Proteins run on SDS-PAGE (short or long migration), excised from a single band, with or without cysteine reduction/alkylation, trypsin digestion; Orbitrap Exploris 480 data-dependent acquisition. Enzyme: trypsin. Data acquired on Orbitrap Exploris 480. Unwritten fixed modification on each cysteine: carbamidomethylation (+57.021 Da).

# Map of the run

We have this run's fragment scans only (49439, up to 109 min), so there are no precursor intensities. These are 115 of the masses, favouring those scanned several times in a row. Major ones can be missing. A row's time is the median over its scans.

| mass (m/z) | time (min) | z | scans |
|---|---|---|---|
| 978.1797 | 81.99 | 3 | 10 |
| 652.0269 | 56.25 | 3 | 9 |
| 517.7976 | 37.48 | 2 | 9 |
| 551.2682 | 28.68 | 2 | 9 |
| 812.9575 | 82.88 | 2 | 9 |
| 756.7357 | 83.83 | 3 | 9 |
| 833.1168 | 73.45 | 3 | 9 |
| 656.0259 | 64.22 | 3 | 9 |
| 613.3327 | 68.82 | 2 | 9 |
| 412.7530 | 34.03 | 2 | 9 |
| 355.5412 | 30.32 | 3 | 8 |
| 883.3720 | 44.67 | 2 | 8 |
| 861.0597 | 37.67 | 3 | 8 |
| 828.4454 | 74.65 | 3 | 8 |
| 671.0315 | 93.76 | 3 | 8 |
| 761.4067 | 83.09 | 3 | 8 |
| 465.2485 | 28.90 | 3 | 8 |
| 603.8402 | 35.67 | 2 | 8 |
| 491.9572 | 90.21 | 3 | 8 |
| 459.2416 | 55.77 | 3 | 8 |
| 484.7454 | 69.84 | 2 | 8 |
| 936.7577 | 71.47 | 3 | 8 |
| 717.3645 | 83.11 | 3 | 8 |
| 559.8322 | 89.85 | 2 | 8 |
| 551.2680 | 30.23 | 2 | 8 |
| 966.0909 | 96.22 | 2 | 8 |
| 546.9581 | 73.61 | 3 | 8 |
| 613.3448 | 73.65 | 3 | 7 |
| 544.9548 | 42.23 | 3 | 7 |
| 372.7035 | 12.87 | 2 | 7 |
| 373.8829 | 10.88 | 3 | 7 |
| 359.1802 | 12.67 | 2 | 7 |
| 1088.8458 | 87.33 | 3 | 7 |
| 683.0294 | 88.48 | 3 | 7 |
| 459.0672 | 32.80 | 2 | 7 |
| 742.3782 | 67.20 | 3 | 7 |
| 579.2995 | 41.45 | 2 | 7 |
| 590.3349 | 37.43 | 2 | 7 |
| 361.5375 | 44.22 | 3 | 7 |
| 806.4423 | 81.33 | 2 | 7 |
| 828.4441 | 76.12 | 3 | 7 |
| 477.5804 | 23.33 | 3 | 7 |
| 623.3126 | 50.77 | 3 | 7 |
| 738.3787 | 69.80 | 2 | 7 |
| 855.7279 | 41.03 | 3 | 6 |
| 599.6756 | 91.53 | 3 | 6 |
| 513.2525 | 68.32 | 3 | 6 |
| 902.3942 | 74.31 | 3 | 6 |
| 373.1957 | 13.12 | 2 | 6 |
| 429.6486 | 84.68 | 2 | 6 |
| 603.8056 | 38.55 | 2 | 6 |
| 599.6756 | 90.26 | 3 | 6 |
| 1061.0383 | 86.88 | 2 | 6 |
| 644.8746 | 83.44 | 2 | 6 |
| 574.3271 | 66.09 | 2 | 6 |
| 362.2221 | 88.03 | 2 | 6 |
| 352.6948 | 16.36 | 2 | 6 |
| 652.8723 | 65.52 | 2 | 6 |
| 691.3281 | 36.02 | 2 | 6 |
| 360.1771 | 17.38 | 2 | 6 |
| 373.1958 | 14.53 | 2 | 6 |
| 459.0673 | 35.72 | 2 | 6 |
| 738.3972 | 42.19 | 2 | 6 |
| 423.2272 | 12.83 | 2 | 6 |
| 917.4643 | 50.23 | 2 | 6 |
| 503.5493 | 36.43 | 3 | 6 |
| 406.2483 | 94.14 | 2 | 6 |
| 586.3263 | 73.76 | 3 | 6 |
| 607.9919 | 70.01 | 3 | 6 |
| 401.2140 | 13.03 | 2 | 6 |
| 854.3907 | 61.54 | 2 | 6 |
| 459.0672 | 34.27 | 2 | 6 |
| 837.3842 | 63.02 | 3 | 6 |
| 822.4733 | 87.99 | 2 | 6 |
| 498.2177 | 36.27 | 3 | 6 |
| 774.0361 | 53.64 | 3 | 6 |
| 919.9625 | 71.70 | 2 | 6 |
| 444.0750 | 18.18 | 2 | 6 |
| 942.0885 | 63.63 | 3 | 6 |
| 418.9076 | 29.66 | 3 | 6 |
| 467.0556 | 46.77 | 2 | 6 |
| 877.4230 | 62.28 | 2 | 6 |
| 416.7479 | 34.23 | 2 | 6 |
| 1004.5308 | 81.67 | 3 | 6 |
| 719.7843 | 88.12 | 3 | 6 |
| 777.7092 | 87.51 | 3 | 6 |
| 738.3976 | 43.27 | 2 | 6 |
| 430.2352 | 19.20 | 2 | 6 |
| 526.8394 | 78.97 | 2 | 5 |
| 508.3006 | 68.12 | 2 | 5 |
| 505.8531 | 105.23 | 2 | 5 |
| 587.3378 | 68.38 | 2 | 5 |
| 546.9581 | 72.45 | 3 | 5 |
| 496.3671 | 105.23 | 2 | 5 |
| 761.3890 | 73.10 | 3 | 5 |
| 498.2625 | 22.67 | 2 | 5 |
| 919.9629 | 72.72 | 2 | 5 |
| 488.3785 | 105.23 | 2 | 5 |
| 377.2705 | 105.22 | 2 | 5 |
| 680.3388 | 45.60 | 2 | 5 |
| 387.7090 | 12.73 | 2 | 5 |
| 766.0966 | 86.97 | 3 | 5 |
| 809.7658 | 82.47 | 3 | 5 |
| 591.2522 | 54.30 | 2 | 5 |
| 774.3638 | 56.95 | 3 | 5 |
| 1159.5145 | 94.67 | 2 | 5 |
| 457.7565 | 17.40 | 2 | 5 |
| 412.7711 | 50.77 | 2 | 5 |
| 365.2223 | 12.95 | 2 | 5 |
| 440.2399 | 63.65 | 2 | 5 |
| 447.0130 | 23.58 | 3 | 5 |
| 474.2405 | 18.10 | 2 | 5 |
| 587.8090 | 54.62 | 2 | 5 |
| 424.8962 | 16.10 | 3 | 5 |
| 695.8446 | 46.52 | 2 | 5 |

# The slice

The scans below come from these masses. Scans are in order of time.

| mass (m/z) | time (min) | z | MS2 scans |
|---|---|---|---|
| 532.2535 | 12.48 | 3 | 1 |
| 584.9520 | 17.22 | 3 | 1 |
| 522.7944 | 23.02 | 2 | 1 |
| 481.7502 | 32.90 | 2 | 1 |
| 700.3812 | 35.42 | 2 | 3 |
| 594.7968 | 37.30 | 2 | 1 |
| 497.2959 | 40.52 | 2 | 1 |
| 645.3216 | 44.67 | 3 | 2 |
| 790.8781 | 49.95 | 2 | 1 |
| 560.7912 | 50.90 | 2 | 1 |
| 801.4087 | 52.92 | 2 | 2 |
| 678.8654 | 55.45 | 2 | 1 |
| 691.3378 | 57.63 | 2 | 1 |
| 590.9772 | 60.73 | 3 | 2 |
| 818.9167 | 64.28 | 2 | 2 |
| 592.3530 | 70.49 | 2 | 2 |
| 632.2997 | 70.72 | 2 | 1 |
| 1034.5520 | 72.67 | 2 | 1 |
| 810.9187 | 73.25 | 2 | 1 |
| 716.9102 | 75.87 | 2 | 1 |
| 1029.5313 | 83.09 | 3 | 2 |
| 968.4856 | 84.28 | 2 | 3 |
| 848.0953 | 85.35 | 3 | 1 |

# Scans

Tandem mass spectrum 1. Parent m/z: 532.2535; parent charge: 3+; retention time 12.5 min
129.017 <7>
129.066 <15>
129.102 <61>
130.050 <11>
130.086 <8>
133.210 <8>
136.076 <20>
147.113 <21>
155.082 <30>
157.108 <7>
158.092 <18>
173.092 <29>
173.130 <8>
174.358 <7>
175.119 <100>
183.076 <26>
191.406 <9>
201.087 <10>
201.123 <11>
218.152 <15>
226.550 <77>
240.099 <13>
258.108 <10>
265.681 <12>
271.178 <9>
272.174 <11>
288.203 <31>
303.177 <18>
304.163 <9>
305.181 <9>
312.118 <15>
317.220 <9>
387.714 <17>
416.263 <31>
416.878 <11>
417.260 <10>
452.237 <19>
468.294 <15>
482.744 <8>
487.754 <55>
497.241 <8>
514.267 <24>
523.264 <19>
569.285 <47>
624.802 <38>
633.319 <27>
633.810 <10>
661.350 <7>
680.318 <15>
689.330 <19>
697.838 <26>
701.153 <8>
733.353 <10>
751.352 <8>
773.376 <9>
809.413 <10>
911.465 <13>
Match: EAEQYAEEDAKRR (firm)
Assignments:
mz,ion
175.119,y1+
487.754,y8++
569.285,y9++
624.802,y10-NH3++
173.092,a2+
633.319,y10++
697.838,y11++
183.076,b2-H2O+
136.076,Y immonium
452.237,y7++
689.330,y11-NH3++
158.092,y1-NH3+
387.714,y6++
312.118,b3-H2O+
240.099,internal EQ-H2O
265.681,y4++
201.087,b2+
733.353,y12++
258.108,internal EQ
157.108,y1-H2O+

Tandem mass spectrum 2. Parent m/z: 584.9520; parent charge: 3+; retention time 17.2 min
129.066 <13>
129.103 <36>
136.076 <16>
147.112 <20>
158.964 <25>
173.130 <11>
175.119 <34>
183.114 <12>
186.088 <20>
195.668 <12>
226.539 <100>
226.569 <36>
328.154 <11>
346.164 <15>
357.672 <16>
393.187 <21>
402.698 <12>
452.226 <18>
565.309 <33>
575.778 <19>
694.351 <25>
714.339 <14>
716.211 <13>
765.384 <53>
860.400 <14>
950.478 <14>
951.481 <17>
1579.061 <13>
Match: AHHEVGTAGQAEINYR (firm)
Assignments:
mz,ion
765.384,y6+
175.119,y1+
565.309,y4+
694.351,y5+
393.187,b8-H2O++
186.088,internal GQ
452.226,y3+
136.076,Y immonium
357.672,b7-H2O++
346.164,b3+
714.339,b7-H2O+
860.400,b9+
950.478,y8+
129.066,internal AG
328.154,b3-H2O+

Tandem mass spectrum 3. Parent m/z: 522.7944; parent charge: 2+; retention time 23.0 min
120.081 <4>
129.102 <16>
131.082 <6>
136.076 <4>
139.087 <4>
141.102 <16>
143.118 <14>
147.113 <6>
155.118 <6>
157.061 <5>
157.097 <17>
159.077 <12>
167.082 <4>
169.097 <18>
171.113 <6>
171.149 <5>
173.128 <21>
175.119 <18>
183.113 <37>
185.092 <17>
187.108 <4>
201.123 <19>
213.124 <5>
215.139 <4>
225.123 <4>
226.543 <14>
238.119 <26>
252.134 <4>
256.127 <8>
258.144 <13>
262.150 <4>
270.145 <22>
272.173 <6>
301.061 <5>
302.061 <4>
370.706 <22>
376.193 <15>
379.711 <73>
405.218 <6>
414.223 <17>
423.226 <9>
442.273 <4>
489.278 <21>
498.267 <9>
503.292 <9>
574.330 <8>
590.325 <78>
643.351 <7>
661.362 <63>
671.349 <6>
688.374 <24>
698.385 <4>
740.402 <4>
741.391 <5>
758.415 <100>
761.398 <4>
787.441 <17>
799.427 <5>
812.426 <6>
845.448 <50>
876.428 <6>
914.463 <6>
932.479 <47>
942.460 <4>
Match: SAVVNAASVAR (good)
Assignments:
mz,ion
688.374,y7+
175.119,y1+
787.441,y8+
258.144,b3+
159.077,b2+
503.292,y5+
574.330,y6+
131.082,a2+
671.349,y7-NH3+
799.427,b9+
Probable co-eluting peptide: LSSPATLNSR, charge 2, m/z 523.28; its peaks: b2+ 201.123, y2+ 262.150, y3+ 376.193, y4+ 489.278, y5+ 590.325, y6+ 661.362, y7+ 758.415, y8+ 845.448, y9+ 932.479

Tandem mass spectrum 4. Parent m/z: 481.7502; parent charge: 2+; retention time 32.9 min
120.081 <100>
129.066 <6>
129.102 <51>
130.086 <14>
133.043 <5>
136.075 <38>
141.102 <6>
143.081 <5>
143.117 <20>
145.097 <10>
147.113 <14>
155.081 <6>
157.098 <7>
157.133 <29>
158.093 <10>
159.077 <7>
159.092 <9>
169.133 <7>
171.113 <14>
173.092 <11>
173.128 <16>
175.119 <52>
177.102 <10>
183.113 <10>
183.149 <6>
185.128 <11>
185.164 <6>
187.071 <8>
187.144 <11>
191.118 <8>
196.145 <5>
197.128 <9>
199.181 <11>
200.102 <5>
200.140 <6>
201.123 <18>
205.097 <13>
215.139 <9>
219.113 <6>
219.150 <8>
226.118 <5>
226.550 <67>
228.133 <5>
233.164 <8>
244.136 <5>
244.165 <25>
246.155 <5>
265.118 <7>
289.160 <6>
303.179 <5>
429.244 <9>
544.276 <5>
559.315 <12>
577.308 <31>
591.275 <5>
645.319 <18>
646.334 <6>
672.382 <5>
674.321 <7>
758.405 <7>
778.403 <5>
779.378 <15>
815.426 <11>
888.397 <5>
Match: FGLTDGQPK (firm)
Assignments:
mz,ion
120.081,F immonium
129.102,y1-H2O+
244.165,y2+
645.319,y6+
130.086,y1-NH3+
147.113,y1+
205.097,b2+
815.426,y8+
177.102,a2+
429.244,y4+
758.405,y7+
544.276,y5+
591.275,b6+

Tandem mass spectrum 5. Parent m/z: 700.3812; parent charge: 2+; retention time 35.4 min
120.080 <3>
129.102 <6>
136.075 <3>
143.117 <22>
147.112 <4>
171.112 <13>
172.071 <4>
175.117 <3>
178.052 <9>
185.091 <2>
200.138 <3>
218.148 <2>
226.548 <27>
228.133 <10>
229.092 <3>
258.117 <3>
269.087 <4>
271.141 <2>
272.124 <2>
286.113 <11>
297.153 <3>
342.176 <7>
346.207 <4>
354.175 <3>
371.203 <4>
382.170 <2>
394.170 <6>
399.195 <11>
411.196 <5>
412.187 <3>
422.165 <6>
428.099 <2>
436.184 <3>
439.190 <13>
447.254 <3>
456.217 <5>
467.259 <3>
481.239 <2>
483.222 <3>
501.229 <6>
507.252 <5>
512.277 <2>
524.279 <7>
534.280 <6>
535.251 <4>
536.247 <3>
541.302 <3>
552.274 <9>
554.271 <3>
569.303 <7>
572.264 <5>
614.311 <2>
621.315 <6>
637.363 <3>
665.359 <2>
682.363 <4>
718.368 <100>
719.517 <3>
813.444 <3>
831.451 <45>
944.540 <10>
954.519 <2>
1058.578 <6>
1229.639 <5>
Match: AAAQNIVPTSTGAAK (firm)
Assignments:
mz,ion
831.451,y9+
439.190,b5-NH3+
944.540,y10+
552.274,b6-NH3+
342.176,b4+
569.303,b6+
129.102,y1-H2O+
1058.578,y11+
534.280,y6+
456.217,b5+
346.207,y4+
147.112,y1+
813.444,y9-H2O+
200.138,y2-H2O+
447.254,y5+
271.141,internal AAQ
218.148,y2+

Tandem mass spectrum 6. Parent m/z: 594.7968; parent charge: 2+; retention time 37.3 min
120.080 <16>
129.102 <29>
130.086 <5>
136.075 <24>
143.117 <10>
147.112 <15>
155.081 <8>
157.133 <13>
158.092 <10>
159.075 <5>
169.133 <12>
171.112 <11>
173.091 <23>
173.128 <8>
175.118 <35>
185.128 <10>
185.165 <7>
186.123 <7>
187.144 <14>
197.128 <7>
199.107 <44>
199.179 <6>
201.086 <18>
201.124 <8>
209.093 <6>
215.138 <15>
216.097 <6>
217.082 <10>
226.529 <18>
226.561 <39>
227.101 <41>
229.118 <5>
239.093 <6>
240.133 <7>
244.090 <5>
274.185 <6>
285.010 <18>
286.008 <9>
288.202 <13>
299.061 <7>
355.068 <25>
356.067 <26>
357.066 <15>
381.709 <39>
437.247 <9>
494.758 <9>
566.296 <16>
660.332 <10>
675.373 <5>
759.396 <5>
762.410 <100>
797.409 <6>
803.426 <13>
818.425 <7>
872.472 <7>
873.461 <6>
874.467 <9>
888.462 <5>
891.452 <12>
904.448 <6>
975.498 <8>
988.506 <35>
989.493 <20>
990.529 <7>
Match: AEPEPVEYVR (firm)
Assignments:
mz,ion
762.410,y6+
381.709,y6++
175.118,y1+
988.506,y8+
136.075,Y immonium
173.091,a2+
201.086,b2+
566.296,y4+
891.452,y7+
158.092,y1-NH3+
494.758,y8++
437.247,y3+
274.185,y2+

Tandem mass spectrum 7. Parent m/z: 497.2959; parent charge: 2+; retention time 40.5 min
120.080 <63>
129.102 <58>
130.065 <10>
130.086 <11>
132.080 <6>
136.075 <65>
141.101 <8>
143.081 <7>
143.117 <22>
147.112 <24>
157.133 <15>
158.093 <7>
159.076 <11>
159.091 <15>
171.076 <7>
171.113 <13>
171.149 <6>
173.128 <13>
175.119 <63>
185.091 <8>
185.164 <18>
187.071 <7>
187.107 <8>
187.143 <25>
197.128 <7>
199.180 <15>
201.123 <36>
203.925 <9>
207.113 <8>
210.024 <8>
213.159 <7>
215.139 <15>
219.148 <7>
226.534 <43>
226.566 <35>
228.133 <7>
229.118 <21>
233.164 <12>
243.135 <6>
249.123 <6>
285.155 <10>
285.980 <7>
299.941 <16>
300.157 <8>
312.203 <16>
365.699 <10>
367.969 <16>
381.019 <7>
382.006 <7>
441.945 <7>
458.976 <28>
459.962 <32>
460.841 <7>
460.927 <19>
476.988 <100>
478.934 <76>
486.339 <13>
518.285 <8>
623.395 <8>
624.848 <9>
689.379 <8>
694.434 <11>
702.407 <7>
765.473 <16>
Match: DLAAHLVVR (firm)
Assignments:
mz,ion
175.119,y1+
201.123,a2+
229.118,b2+
312.203,y5++
765.473,y7+
486.339,y4+
694.434,y6+
623.395,y5+
300.157,b3+
158.093,y1-NH3+

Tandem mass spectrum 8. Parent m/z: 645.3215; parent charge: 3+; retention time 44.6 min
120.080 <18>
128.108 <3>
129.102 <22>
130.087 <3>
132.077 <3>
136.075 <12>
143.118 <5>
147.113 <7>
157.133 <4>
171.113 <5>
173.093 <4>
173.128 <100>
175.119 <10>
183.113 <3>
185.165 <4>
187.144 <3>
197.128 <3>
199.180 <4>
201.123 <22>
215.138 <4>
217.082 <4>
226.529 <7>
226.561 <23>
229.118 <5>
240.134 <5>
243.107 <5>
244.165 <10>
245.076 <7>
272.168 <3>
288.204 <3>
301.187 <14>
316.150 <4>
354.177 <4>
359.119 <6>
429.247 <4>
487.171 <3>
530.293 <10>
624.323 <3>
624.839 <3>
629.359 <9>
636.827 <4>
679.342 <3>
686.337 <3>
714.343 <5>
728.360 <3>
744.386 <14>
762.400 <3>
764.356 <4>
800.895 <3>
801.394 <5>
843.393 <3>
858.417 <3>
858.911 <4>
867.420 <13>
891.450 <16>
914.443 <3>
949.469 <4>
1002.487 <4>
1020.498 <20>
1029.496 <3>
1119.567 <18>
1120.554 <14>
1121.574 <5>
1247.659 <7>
Match: SLDENQKVEFDVTQGPK (firm)
Assignments:
mz,ion
173.128,a2+
201.123,b2+
129.102,y1-H2O+
1020.498,y9+
120.080,F immonium
1119.567,y10+
891.450,y8+
744.386,y7+
301.187,y3+
867.420,y15++
530.293,y5+
244.165,y2+
629.359,y6+
245.076,internal DE
1247.659,y11+
147.113,y1+
359.119,internal DEN
243.107,internal NQ
801.394,y14-NH3++
229.118,internal LD
316.150,b3+
1002.487,y9-H2O+
217.082,internal DE-CO
858.911,y15-NH3++
429.247,y4+
858.417,y15-H2O++
183.113,b2-H2O+
130.087,y1-NH3+
800.895,y14-H2O++

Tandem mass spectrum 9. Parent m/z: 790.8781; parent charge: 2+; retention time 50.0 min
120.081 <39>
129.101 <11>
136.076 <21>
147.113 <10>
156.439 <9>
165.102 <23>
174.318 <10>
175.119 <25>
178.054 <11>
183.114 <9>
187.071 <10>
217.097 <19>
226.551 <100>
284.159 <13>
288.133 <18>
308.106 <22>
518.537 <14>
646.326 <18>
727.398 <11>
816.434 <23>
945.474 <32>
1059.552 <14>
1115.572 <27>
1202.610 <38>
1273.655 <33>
Match: FCASGLEAVNQAASR (firm)
Assignments:
mz,ion
120.081,F immonium
1202.610,y12+
1273.655,y13+
945.474,y9+
1115.572,y11+
175.119,y1+
816.434,y8+
308.106,b2+
646.326,y6+

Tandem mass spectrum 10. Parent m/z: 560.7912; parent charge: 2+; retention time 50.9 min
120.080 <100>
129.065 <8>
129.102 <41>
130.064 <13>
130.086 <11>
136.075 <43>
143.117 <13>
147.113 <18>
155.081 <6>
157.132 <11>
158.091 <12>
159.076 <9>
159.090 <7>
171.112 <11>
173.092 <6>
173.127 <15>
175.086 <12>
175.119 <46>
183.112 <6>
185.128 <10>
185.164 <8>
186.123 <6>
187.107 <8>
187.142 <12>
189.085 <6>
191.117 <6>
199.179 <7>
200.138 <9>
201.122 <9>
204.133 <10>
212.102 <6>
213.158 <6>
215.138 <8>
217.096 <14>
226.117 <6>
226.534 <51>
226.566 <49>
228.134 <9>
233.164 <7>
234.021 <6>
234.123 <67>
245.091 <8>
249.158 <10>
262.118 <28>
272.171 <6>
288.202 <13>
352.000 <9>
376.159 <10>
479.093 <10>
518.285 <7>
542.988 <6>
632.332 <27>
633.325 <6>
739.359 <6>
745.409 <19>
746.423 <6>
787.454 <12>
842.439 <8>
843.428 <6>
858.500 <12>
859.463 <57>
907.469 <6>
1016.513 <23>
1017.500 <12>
Match: NFNINTELR (firm)
Assignments:
mz,ion
120.080,F immonium
234.123,a2+
859.463,y7+
175.119,y1+
262.118,b2+
632.332,y5+
745.409,y6+
288.202,y2+
158.091,y1-NH3+
376.159,b3+
842.439,y7-NH3+
245.091,b2-NH3+
518.285,y4+

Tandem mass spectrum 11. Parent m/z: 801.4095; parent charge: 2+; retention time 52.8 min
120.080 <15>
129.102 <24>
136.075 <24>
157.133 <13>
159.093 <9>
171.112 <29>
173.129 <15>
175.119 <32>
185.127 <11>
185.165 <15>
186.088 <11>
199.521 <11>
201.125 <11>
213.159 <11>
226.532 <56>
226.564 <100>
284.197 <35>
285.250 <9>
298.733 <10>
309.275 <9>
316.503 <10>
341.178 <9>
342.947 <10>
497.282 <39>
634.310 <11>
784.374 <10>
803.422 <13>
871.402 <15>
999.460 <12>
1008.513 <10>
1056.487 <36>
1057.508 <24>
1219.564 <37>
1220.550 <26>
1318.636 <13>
Match: VALVYGQMNEPPGAR (firm)
Assignments:
mz,ion
497.282,y5+
1219.564,y11+
1056.487,y10+
284.197,b3+
175.119,y1+
171.112,b2+
136.075,Y immonium
871.402,y8+
1318.636,y12+
999.460,y9+

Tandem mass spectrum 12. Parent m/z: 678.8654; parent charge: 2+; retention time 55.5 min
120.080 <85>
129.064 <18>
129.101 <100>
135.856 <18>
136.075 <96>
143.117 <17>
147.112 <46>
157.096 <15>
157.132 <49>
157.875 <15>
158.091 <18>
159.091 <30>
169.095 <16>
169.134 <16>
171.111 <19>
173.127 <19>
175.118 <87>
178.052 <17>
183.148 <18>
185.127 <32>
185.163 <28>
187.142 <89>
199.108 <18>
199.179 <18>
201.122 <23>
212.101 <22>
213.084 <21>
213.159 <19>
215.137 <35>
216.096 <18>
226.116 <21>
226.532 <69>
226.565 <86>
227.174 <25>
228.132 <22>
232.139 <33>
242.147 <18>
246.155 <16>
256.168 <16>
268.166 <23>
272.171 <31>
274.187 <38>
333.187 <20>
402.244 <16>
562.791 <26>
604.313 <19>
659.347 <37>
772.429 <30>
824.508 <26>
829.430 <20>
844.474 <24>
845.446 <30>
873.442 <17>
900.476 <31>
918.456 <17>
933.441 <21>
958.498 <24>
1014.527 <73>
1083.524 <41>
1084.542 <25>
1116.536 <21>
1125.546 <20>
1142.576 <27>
Match: TLQNQIEQAVGR (firm)
Assignments:
mz,ion
187.142,a2+
175.118,y1+
1014.527,y9+
659.347,y6+
215.137,b2+
232.139,y2+
900.476,y8+
772.429,y7+
1142.576,y10+
562.791,y10-H2O++
228.132,internal AVG
1125.546,y10-NH3+
158.091,y1-NH3+
402.244,y4+

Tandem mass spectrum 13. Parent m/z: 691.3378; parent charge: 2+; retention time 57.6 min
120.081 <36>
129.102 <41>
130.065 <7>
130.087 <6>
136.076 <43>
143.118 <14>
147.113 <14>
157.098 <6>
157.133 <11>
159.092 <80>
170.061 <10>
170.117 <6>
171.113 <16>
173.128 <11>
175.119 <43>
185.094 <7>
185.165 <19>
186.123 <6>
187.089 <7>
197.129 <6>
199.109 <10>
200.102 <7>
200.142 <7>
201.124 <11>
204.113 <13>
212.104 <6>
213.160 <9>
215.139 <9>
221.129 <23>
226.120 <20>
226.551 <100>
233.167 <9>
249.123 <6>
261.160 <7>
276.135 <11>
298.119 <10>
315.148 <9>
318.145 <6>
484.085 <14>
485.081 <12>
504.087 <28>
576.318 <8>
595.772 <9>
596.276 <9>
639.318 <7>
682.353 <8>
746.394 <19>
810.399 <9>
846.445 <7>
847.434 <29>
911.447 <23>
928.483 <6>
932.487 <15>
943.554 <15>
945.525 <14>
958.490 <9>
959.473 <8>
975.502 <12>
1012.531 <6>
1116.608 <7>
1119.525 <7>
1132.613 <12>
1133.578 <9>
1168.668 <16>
Match: GVWQTGNAVFM(ox)R (good)
Assignments:
mz,ion
159.092,W immonium
175.119,y1+
129.102,a2+
120.081,F immonium
911.447,y8+
746.394,y7-CH4SO+
975.502,y9-CH4SO+
810.399,y7+
639.318,y5+
157.098,b2+

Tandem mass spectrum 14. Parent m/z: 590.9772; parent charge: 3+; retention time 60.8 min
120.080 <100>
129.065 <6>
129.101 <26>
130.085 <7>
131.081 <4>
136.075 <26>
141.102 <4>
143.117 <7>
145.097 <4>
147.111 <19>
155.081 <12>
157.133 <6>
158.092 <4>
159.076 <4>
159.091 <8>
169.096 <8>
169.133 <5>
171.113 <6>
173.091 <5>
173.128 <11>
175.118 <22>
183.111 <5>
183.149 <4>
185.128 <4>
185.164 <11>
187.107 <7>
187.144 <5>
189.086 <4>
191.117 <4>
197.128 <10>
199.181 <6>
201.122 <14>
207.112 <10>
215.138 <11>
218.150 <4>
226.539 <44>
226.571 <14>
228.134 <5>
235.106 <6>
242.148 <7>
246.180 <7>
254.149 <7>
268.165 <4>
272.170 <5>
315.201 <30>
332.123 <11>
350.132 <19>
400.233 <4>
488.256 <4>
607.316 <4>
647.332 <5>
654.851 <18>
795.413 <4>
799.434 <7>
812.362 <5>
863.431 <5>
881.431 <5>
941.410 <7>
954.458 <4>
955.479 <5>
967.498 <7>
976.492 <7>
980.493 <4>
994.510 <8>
Match: FSDLPGVQQHFSIPAK (good)
Assignments:
mz,ion
120.080,F immonium
315.201,y3+
129.101,y1-H2O+
147.111,y1+
350.132,b3+
654.851,y12++
201.122,y2-NH3+
332.123,b3-H2O+
207.112,a2+
254.149,internal PGV
799.434,y7+
130.085,y1-NH3+
235.106,b2+
400.233,y7++
954.458,b9-H2O+
268.165,internal LPG
218.150,y2+

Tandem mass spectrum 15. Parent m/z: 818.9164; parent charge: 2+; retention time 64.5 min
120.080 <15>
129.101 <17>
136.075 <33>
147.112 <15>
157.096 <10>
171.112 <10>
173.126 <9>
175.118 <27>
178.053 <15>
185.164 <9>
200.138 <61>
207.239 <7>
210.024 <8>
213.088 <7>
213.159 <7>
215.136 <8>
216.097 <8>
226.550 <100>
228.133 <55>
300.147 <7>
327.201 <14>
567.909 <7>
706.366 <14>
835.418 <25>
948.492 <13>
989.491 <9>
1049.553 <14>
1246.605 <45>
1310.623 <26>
Match: NIVGGM(ox)TLEETLTSR (firm)
Assignments:
mz,ion
200.138,a2+
228.133,b2+
175.118,y1+
1310.623,y12+
835.418,y7+
129.101,internal VG-CO
706.366,y6+
1049.553,y9+
327.201,b3+
948.492,y8+
157.096,internal VG
185.164,internal IV-CO
215.136,internal TL
213.159,internal IV

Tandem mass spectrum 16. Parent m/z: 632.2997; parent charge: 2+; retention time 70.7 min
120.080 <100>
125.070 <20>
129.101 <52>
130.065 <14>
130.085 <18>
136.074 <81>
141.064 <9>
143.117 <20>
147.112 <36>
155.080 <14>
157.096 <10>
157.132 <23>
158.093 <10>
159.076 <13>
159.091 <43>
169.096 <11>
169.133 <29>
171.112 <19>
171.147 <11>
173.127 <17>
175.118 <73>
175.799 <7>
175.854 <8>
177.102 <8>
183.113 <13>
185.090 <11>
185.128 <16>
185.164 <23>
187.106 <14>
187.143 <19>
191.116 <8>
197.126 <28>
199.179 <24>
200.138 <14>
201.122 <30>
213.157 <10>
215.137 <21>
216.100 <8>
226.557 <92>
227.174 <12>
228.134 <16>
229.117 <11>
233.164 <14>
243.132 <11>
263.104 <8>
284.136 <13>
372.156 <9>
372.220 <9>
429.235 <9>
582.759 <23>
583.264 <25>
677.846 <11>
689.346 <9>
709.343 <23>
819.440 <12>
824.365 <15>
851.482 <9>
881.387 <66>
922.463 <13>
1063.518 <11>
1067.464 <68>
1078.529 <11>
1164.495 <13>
Match: VPWGDFNCLR (firm)
Assignments:
mz,ion
120.080,F immonium
175.118,y1+
1067.464,y8+
881.387,y7+
159.091,W immonium
169.133,a2+
197.126,b2+
583.264,y9++ isotope
709.343,y5+
582.759,y9++
824.365,y6+
158.093,y1-NH3+

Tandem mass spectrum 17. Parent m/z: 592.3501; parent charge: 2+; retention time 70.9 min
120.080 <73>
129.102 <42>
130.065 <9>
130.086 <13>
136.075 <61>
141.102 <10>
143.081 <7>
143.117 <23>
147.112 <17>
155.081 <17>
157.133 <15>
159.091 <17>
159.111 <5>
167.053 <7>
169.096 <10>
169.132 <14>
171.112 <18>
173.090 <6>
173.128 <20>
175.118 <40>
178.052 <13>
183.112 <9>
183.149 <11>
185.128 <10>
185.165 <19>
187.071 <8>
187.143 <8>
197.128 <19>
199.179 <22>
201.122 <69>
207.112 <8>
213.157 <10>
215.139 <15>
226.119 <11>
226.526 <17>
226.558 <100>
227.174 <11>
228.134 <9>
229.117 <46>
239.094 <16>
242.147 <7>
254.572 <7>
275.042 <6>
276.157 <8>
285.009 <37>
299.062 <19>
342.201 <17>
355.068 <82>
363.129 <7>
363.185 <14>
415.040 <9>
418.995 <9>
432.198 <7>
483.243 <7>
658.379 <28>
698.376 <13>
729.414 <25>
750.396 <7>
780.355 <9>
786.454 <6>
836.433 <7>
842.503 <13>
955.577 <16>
Match: DILLAPVVSEK (speculative) or DILIAPVVSEK (speculative) or DIIIAPVVSEK (speculative)
The I/L forms fit the peaks equally well.
Assignments (top candidate):
mz,ion
201.122,a2+
229.117,b2+
129.102,y1-H2O+
658.379,y6+
729.414,y7+
342.201,b3+
147.112,y1+
955.577,y9+
363.185,y3+
130.086,y1-NH3+
842.503,y8+
276.157,y2+

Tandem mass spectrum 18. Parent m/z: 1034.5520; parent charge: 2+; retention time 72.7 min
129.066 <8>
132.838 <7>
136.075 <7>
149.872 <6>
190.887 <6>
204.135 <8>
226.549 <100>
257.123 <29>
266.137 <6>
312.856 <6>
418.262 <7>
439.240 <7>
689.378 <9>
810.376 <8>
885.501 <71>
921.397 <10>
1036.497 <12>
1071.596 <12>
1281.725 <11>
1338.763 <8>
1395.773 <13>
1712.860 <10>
Match: unknown

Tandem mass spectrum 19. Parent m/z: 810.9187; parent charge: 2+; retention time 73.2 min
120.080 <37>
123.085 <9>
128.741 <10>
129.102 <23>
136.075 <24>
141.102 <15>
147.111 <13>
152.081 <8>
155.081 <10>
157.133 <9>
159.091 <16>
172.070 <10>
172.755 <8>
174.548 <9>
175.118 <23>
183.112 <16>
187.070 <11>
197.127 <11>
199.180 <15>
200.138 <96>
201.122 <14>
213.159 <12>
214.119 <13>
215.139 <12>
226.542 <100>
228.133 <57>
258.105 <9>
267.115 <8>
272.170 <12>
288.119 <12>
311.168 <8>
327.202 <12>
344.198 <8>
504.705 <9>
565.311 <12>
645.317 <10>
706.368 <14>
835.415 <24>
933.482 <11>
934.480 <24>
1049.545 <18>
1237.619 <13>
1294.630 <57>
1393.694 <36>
Against scan 15, this peptide measures about 16.00 Da lighter. Shared peaks include scan 15's b2+, b3+, y1+, y6+, y7+ and y9+. Shifted by that mass: that scan's y12+ to 1294.630.
Match: NIVGGMTLEETLTSR (firm)
Assignments:
mz,ion
200.138,a2+
228.133,b2+
1294.630,y12+
1393.694,y13+
835.415,y7+
175.118,y1+
1049.545,y9+
706.368,y6+
214.119,internal VGG
1237.619,y11+
327.202,b3+

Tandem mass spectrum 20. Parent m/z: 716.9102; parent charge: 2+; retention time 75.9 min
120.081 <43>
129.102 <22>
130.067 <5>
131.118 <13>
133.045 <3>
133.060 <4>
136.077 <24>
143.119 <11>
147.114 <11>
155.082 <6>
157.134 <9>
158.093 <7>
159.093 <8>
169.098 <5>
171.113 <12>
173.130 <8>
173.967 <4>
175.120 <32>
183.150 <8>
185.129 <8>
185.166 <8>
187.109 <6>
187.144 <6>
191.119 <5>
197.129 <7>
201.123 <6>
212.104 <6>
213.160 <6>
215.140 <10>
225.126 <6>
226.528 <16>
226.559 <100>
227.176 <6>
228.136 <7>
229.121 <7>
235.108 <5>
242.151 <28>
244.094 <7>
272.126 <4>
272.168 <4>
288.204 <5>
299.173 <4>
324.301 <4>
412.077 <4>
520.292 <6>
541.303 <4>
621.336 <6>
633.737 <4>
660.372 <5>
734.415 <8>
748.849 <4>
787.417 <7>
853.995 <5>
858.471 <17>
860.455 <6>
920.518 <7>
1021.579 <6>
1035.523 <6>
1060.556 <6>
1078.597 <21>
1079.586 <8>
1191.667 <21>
Match: IQLGTSVLTPTFR (firm)
Assignments:
mz,ion
120.081,F immonium
175.120,y1+
242.151,b2+
1191.667,y11+
1078.597,y10+
734.415,y6+
158.093,y1-NH3+
920.518,y8+
1021.579,y9+
225.126,b2-NH3+
621.336,y5+
520.292,y4+
660.372,y12++
299.173,internal QLG

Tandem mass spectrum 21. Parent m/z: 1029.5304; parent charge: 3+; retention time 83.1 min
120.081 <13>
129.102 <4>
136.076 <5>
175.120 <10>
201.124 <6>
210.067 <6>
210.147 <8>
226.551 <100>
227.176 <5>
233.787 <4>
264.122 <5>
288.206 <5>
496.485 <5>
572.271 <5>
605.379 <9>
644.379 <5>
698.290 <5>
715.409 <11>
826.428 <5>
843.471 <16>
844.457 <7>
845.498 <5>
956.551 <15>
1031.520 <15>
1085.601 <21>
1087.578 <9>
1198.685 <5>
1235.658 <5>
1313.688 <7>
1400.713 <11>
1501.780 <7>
Match: ILIHQPYTEGTFGQTSDIEIQANEILR (firm)
Assignments:
mz,ion
1085.601,y9+
843.471,y7+
956.551,y8+
120.081,F immonium
1400.713,b12+
715.409,y6+
175.120,y1+
605.379,b5+
1501.780,y13+
1313.688,y11+
826.428,y7-NH3+
136.076,Y immonium
227.176,b2+
644.379,y5+
1235.658,b11-H2O+
288.206,y2+
1198.685,y10+

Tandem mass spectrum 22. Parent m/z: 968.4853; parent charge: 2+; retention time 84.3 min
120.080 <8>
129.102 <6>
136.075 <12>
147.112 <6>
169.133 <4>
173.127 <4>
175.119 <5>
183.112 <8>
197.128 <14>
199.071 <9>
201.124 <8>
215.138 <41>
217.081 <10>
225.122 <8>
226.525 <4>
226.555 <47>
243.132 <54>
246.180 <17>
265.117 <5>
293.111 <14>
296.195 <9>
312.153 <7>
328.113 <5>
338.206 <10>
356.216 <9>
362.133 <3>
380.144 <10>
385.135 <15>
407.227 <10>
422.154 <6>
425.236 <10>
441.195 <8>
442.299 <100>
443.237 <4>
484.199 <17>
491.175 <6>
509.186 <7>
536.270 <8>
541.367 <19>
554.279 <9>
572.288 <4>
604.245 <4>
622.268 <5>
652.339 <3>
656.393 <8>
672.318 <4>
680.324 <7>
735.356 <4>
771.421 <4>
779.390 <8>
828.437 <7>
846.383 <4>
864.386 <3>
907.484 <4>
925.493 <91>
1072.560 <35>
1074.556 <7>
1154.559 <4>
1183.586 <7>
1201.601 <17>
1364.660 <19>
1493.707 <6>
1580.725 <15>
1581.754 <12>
Match: ELLSEYEFPGDDVPVVK (firm)
Assignments:
mz,ion
442.299,y4+
925.493,y9+
243.132,b2+
215.138,a2+
1072.560,y10+
541.367,y5+
1364.660,y12+
1201.601,y11+
484.199,internal PGDDV
246.180,y2+
385.135,internal PGDD
1580.725,y14+
197.128,internal VP
293.111,internal EY
136.075,Y immonium
217.081,internal SE
425.236,b4-H2O+
380.144,internal SEY
338.206,b3-H2O+
296.195,internal VPV
554.279,b5-H2O+
199.071,internal SE-H2O
356.216,b3+
656.393,y6+
225.122,b2-H2O+
183.112,internal LS-H2O
120.080,F immonium
201.124,internal LS
828.437,y8+
312.153,internal DVP
509.186,internal SEYE
1183.586,y11-H2O+
147.112,y1+
1493.707,y13+
129.102,y1-H2O+
422.154,internal EYE
265.117,internal EY-CO
735.356,b6+
173.127,internal LS-CO
572.288,b5+
907.484,y9-H2O+
846.383,b7-H2O+
771.421,y7+
169.133,internal VP-CO
864.386,b7+
362.133,internal SEY-H2O

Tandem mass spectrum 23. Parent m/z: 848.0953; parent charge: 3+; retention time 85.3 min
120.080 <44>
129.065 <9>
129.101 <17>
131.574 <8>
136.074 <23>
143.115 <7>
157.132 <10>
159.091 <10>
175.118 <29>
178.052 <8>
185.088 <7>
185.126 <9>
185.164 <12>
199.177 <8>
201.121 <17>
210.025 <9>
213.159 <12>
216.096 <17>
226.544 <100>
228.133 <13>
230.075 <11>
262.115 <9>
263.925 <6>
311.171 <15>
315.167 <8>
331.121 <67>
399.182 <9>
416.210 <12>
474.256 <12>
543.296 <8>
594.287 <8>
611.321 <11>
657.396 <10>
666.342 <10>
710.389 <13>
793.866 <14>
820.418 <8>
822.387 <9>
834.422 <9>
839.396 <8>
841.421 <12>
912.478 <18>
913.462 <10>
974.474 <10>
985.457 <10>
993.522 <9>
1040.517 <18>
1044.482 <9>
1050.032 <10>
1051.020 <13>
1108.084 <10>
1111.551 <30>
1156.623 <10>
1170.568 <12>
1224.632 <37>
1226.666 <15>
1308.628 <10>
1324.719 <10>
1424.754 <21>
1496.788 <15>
Match: TNDIAGDGTTTATVLAQAMVHEGLR (good)
Assignments:
mz,ion
331.121,b3+
1224.632,y11+
1111.551,y10+
175.118,y1+
1424.754,y13+
1040.517,y9+
912.478,y8+
216.096,b2+
710.389,y6+
474.256,y4+
841.421,y7+
611.321,y5+
230.075,internal GDG
1050.032,y21++
594.287,y5-NH3+

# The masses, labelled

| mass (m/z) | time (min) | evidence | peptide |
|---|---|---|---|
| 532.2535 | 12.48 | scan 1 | EAEQYAEEDAKRR |
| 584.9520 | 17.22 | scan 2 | AHHEVGTAGQAEINYR |
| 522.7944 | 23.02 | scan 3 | SAVVNAASVAR |
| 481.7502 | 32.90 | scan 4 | FGLTDGQPK |
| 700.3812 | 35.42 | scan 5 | AAAQNIVPTSTGAAK |
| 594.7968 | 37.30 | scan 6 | AEPEPVEYVR |
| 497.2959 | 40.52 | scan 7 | DLAAHLVVR |
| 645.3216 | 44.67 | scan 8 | SLDENQKVEFDVTQGPK |
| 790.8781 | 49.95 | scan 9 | FCASGLEAVNQAASR |
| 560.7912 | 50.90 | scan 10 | NFNINTELR |
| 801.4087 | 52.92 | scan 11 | VALVYGQMNEPPGAR |
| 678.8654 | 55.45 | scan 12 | TLQNQIEQAVGR |
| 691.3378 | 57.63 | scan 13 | GVWQTGNAVFM(ox)R |
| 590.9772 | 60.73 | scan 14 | FSDLPGVQQHFSIPAK |
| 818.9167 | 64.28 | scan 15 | NIVGGM(ox)TLEETLTSR |
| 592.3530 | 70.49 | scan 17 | DILLAPVVSEK (I or L uncertain) |
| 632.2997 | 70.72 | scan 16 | VPWGDFNCLR |
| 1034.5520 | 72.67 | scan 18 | unassigned |
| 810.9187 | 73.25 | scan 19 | NIVGGMTLEETLTSR |
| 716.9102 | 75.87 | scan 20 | IQLGTSVLTPTFR |
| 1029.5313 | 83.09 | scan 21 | ILIHQPYTEGTFGQTSDIEIQANEILR |
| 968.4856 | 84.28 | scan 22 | ELLSEYEFPGDDVPVVK |
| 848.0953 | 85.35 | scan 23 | TNDIAGDGTTTATVLAQAMVHEGLR |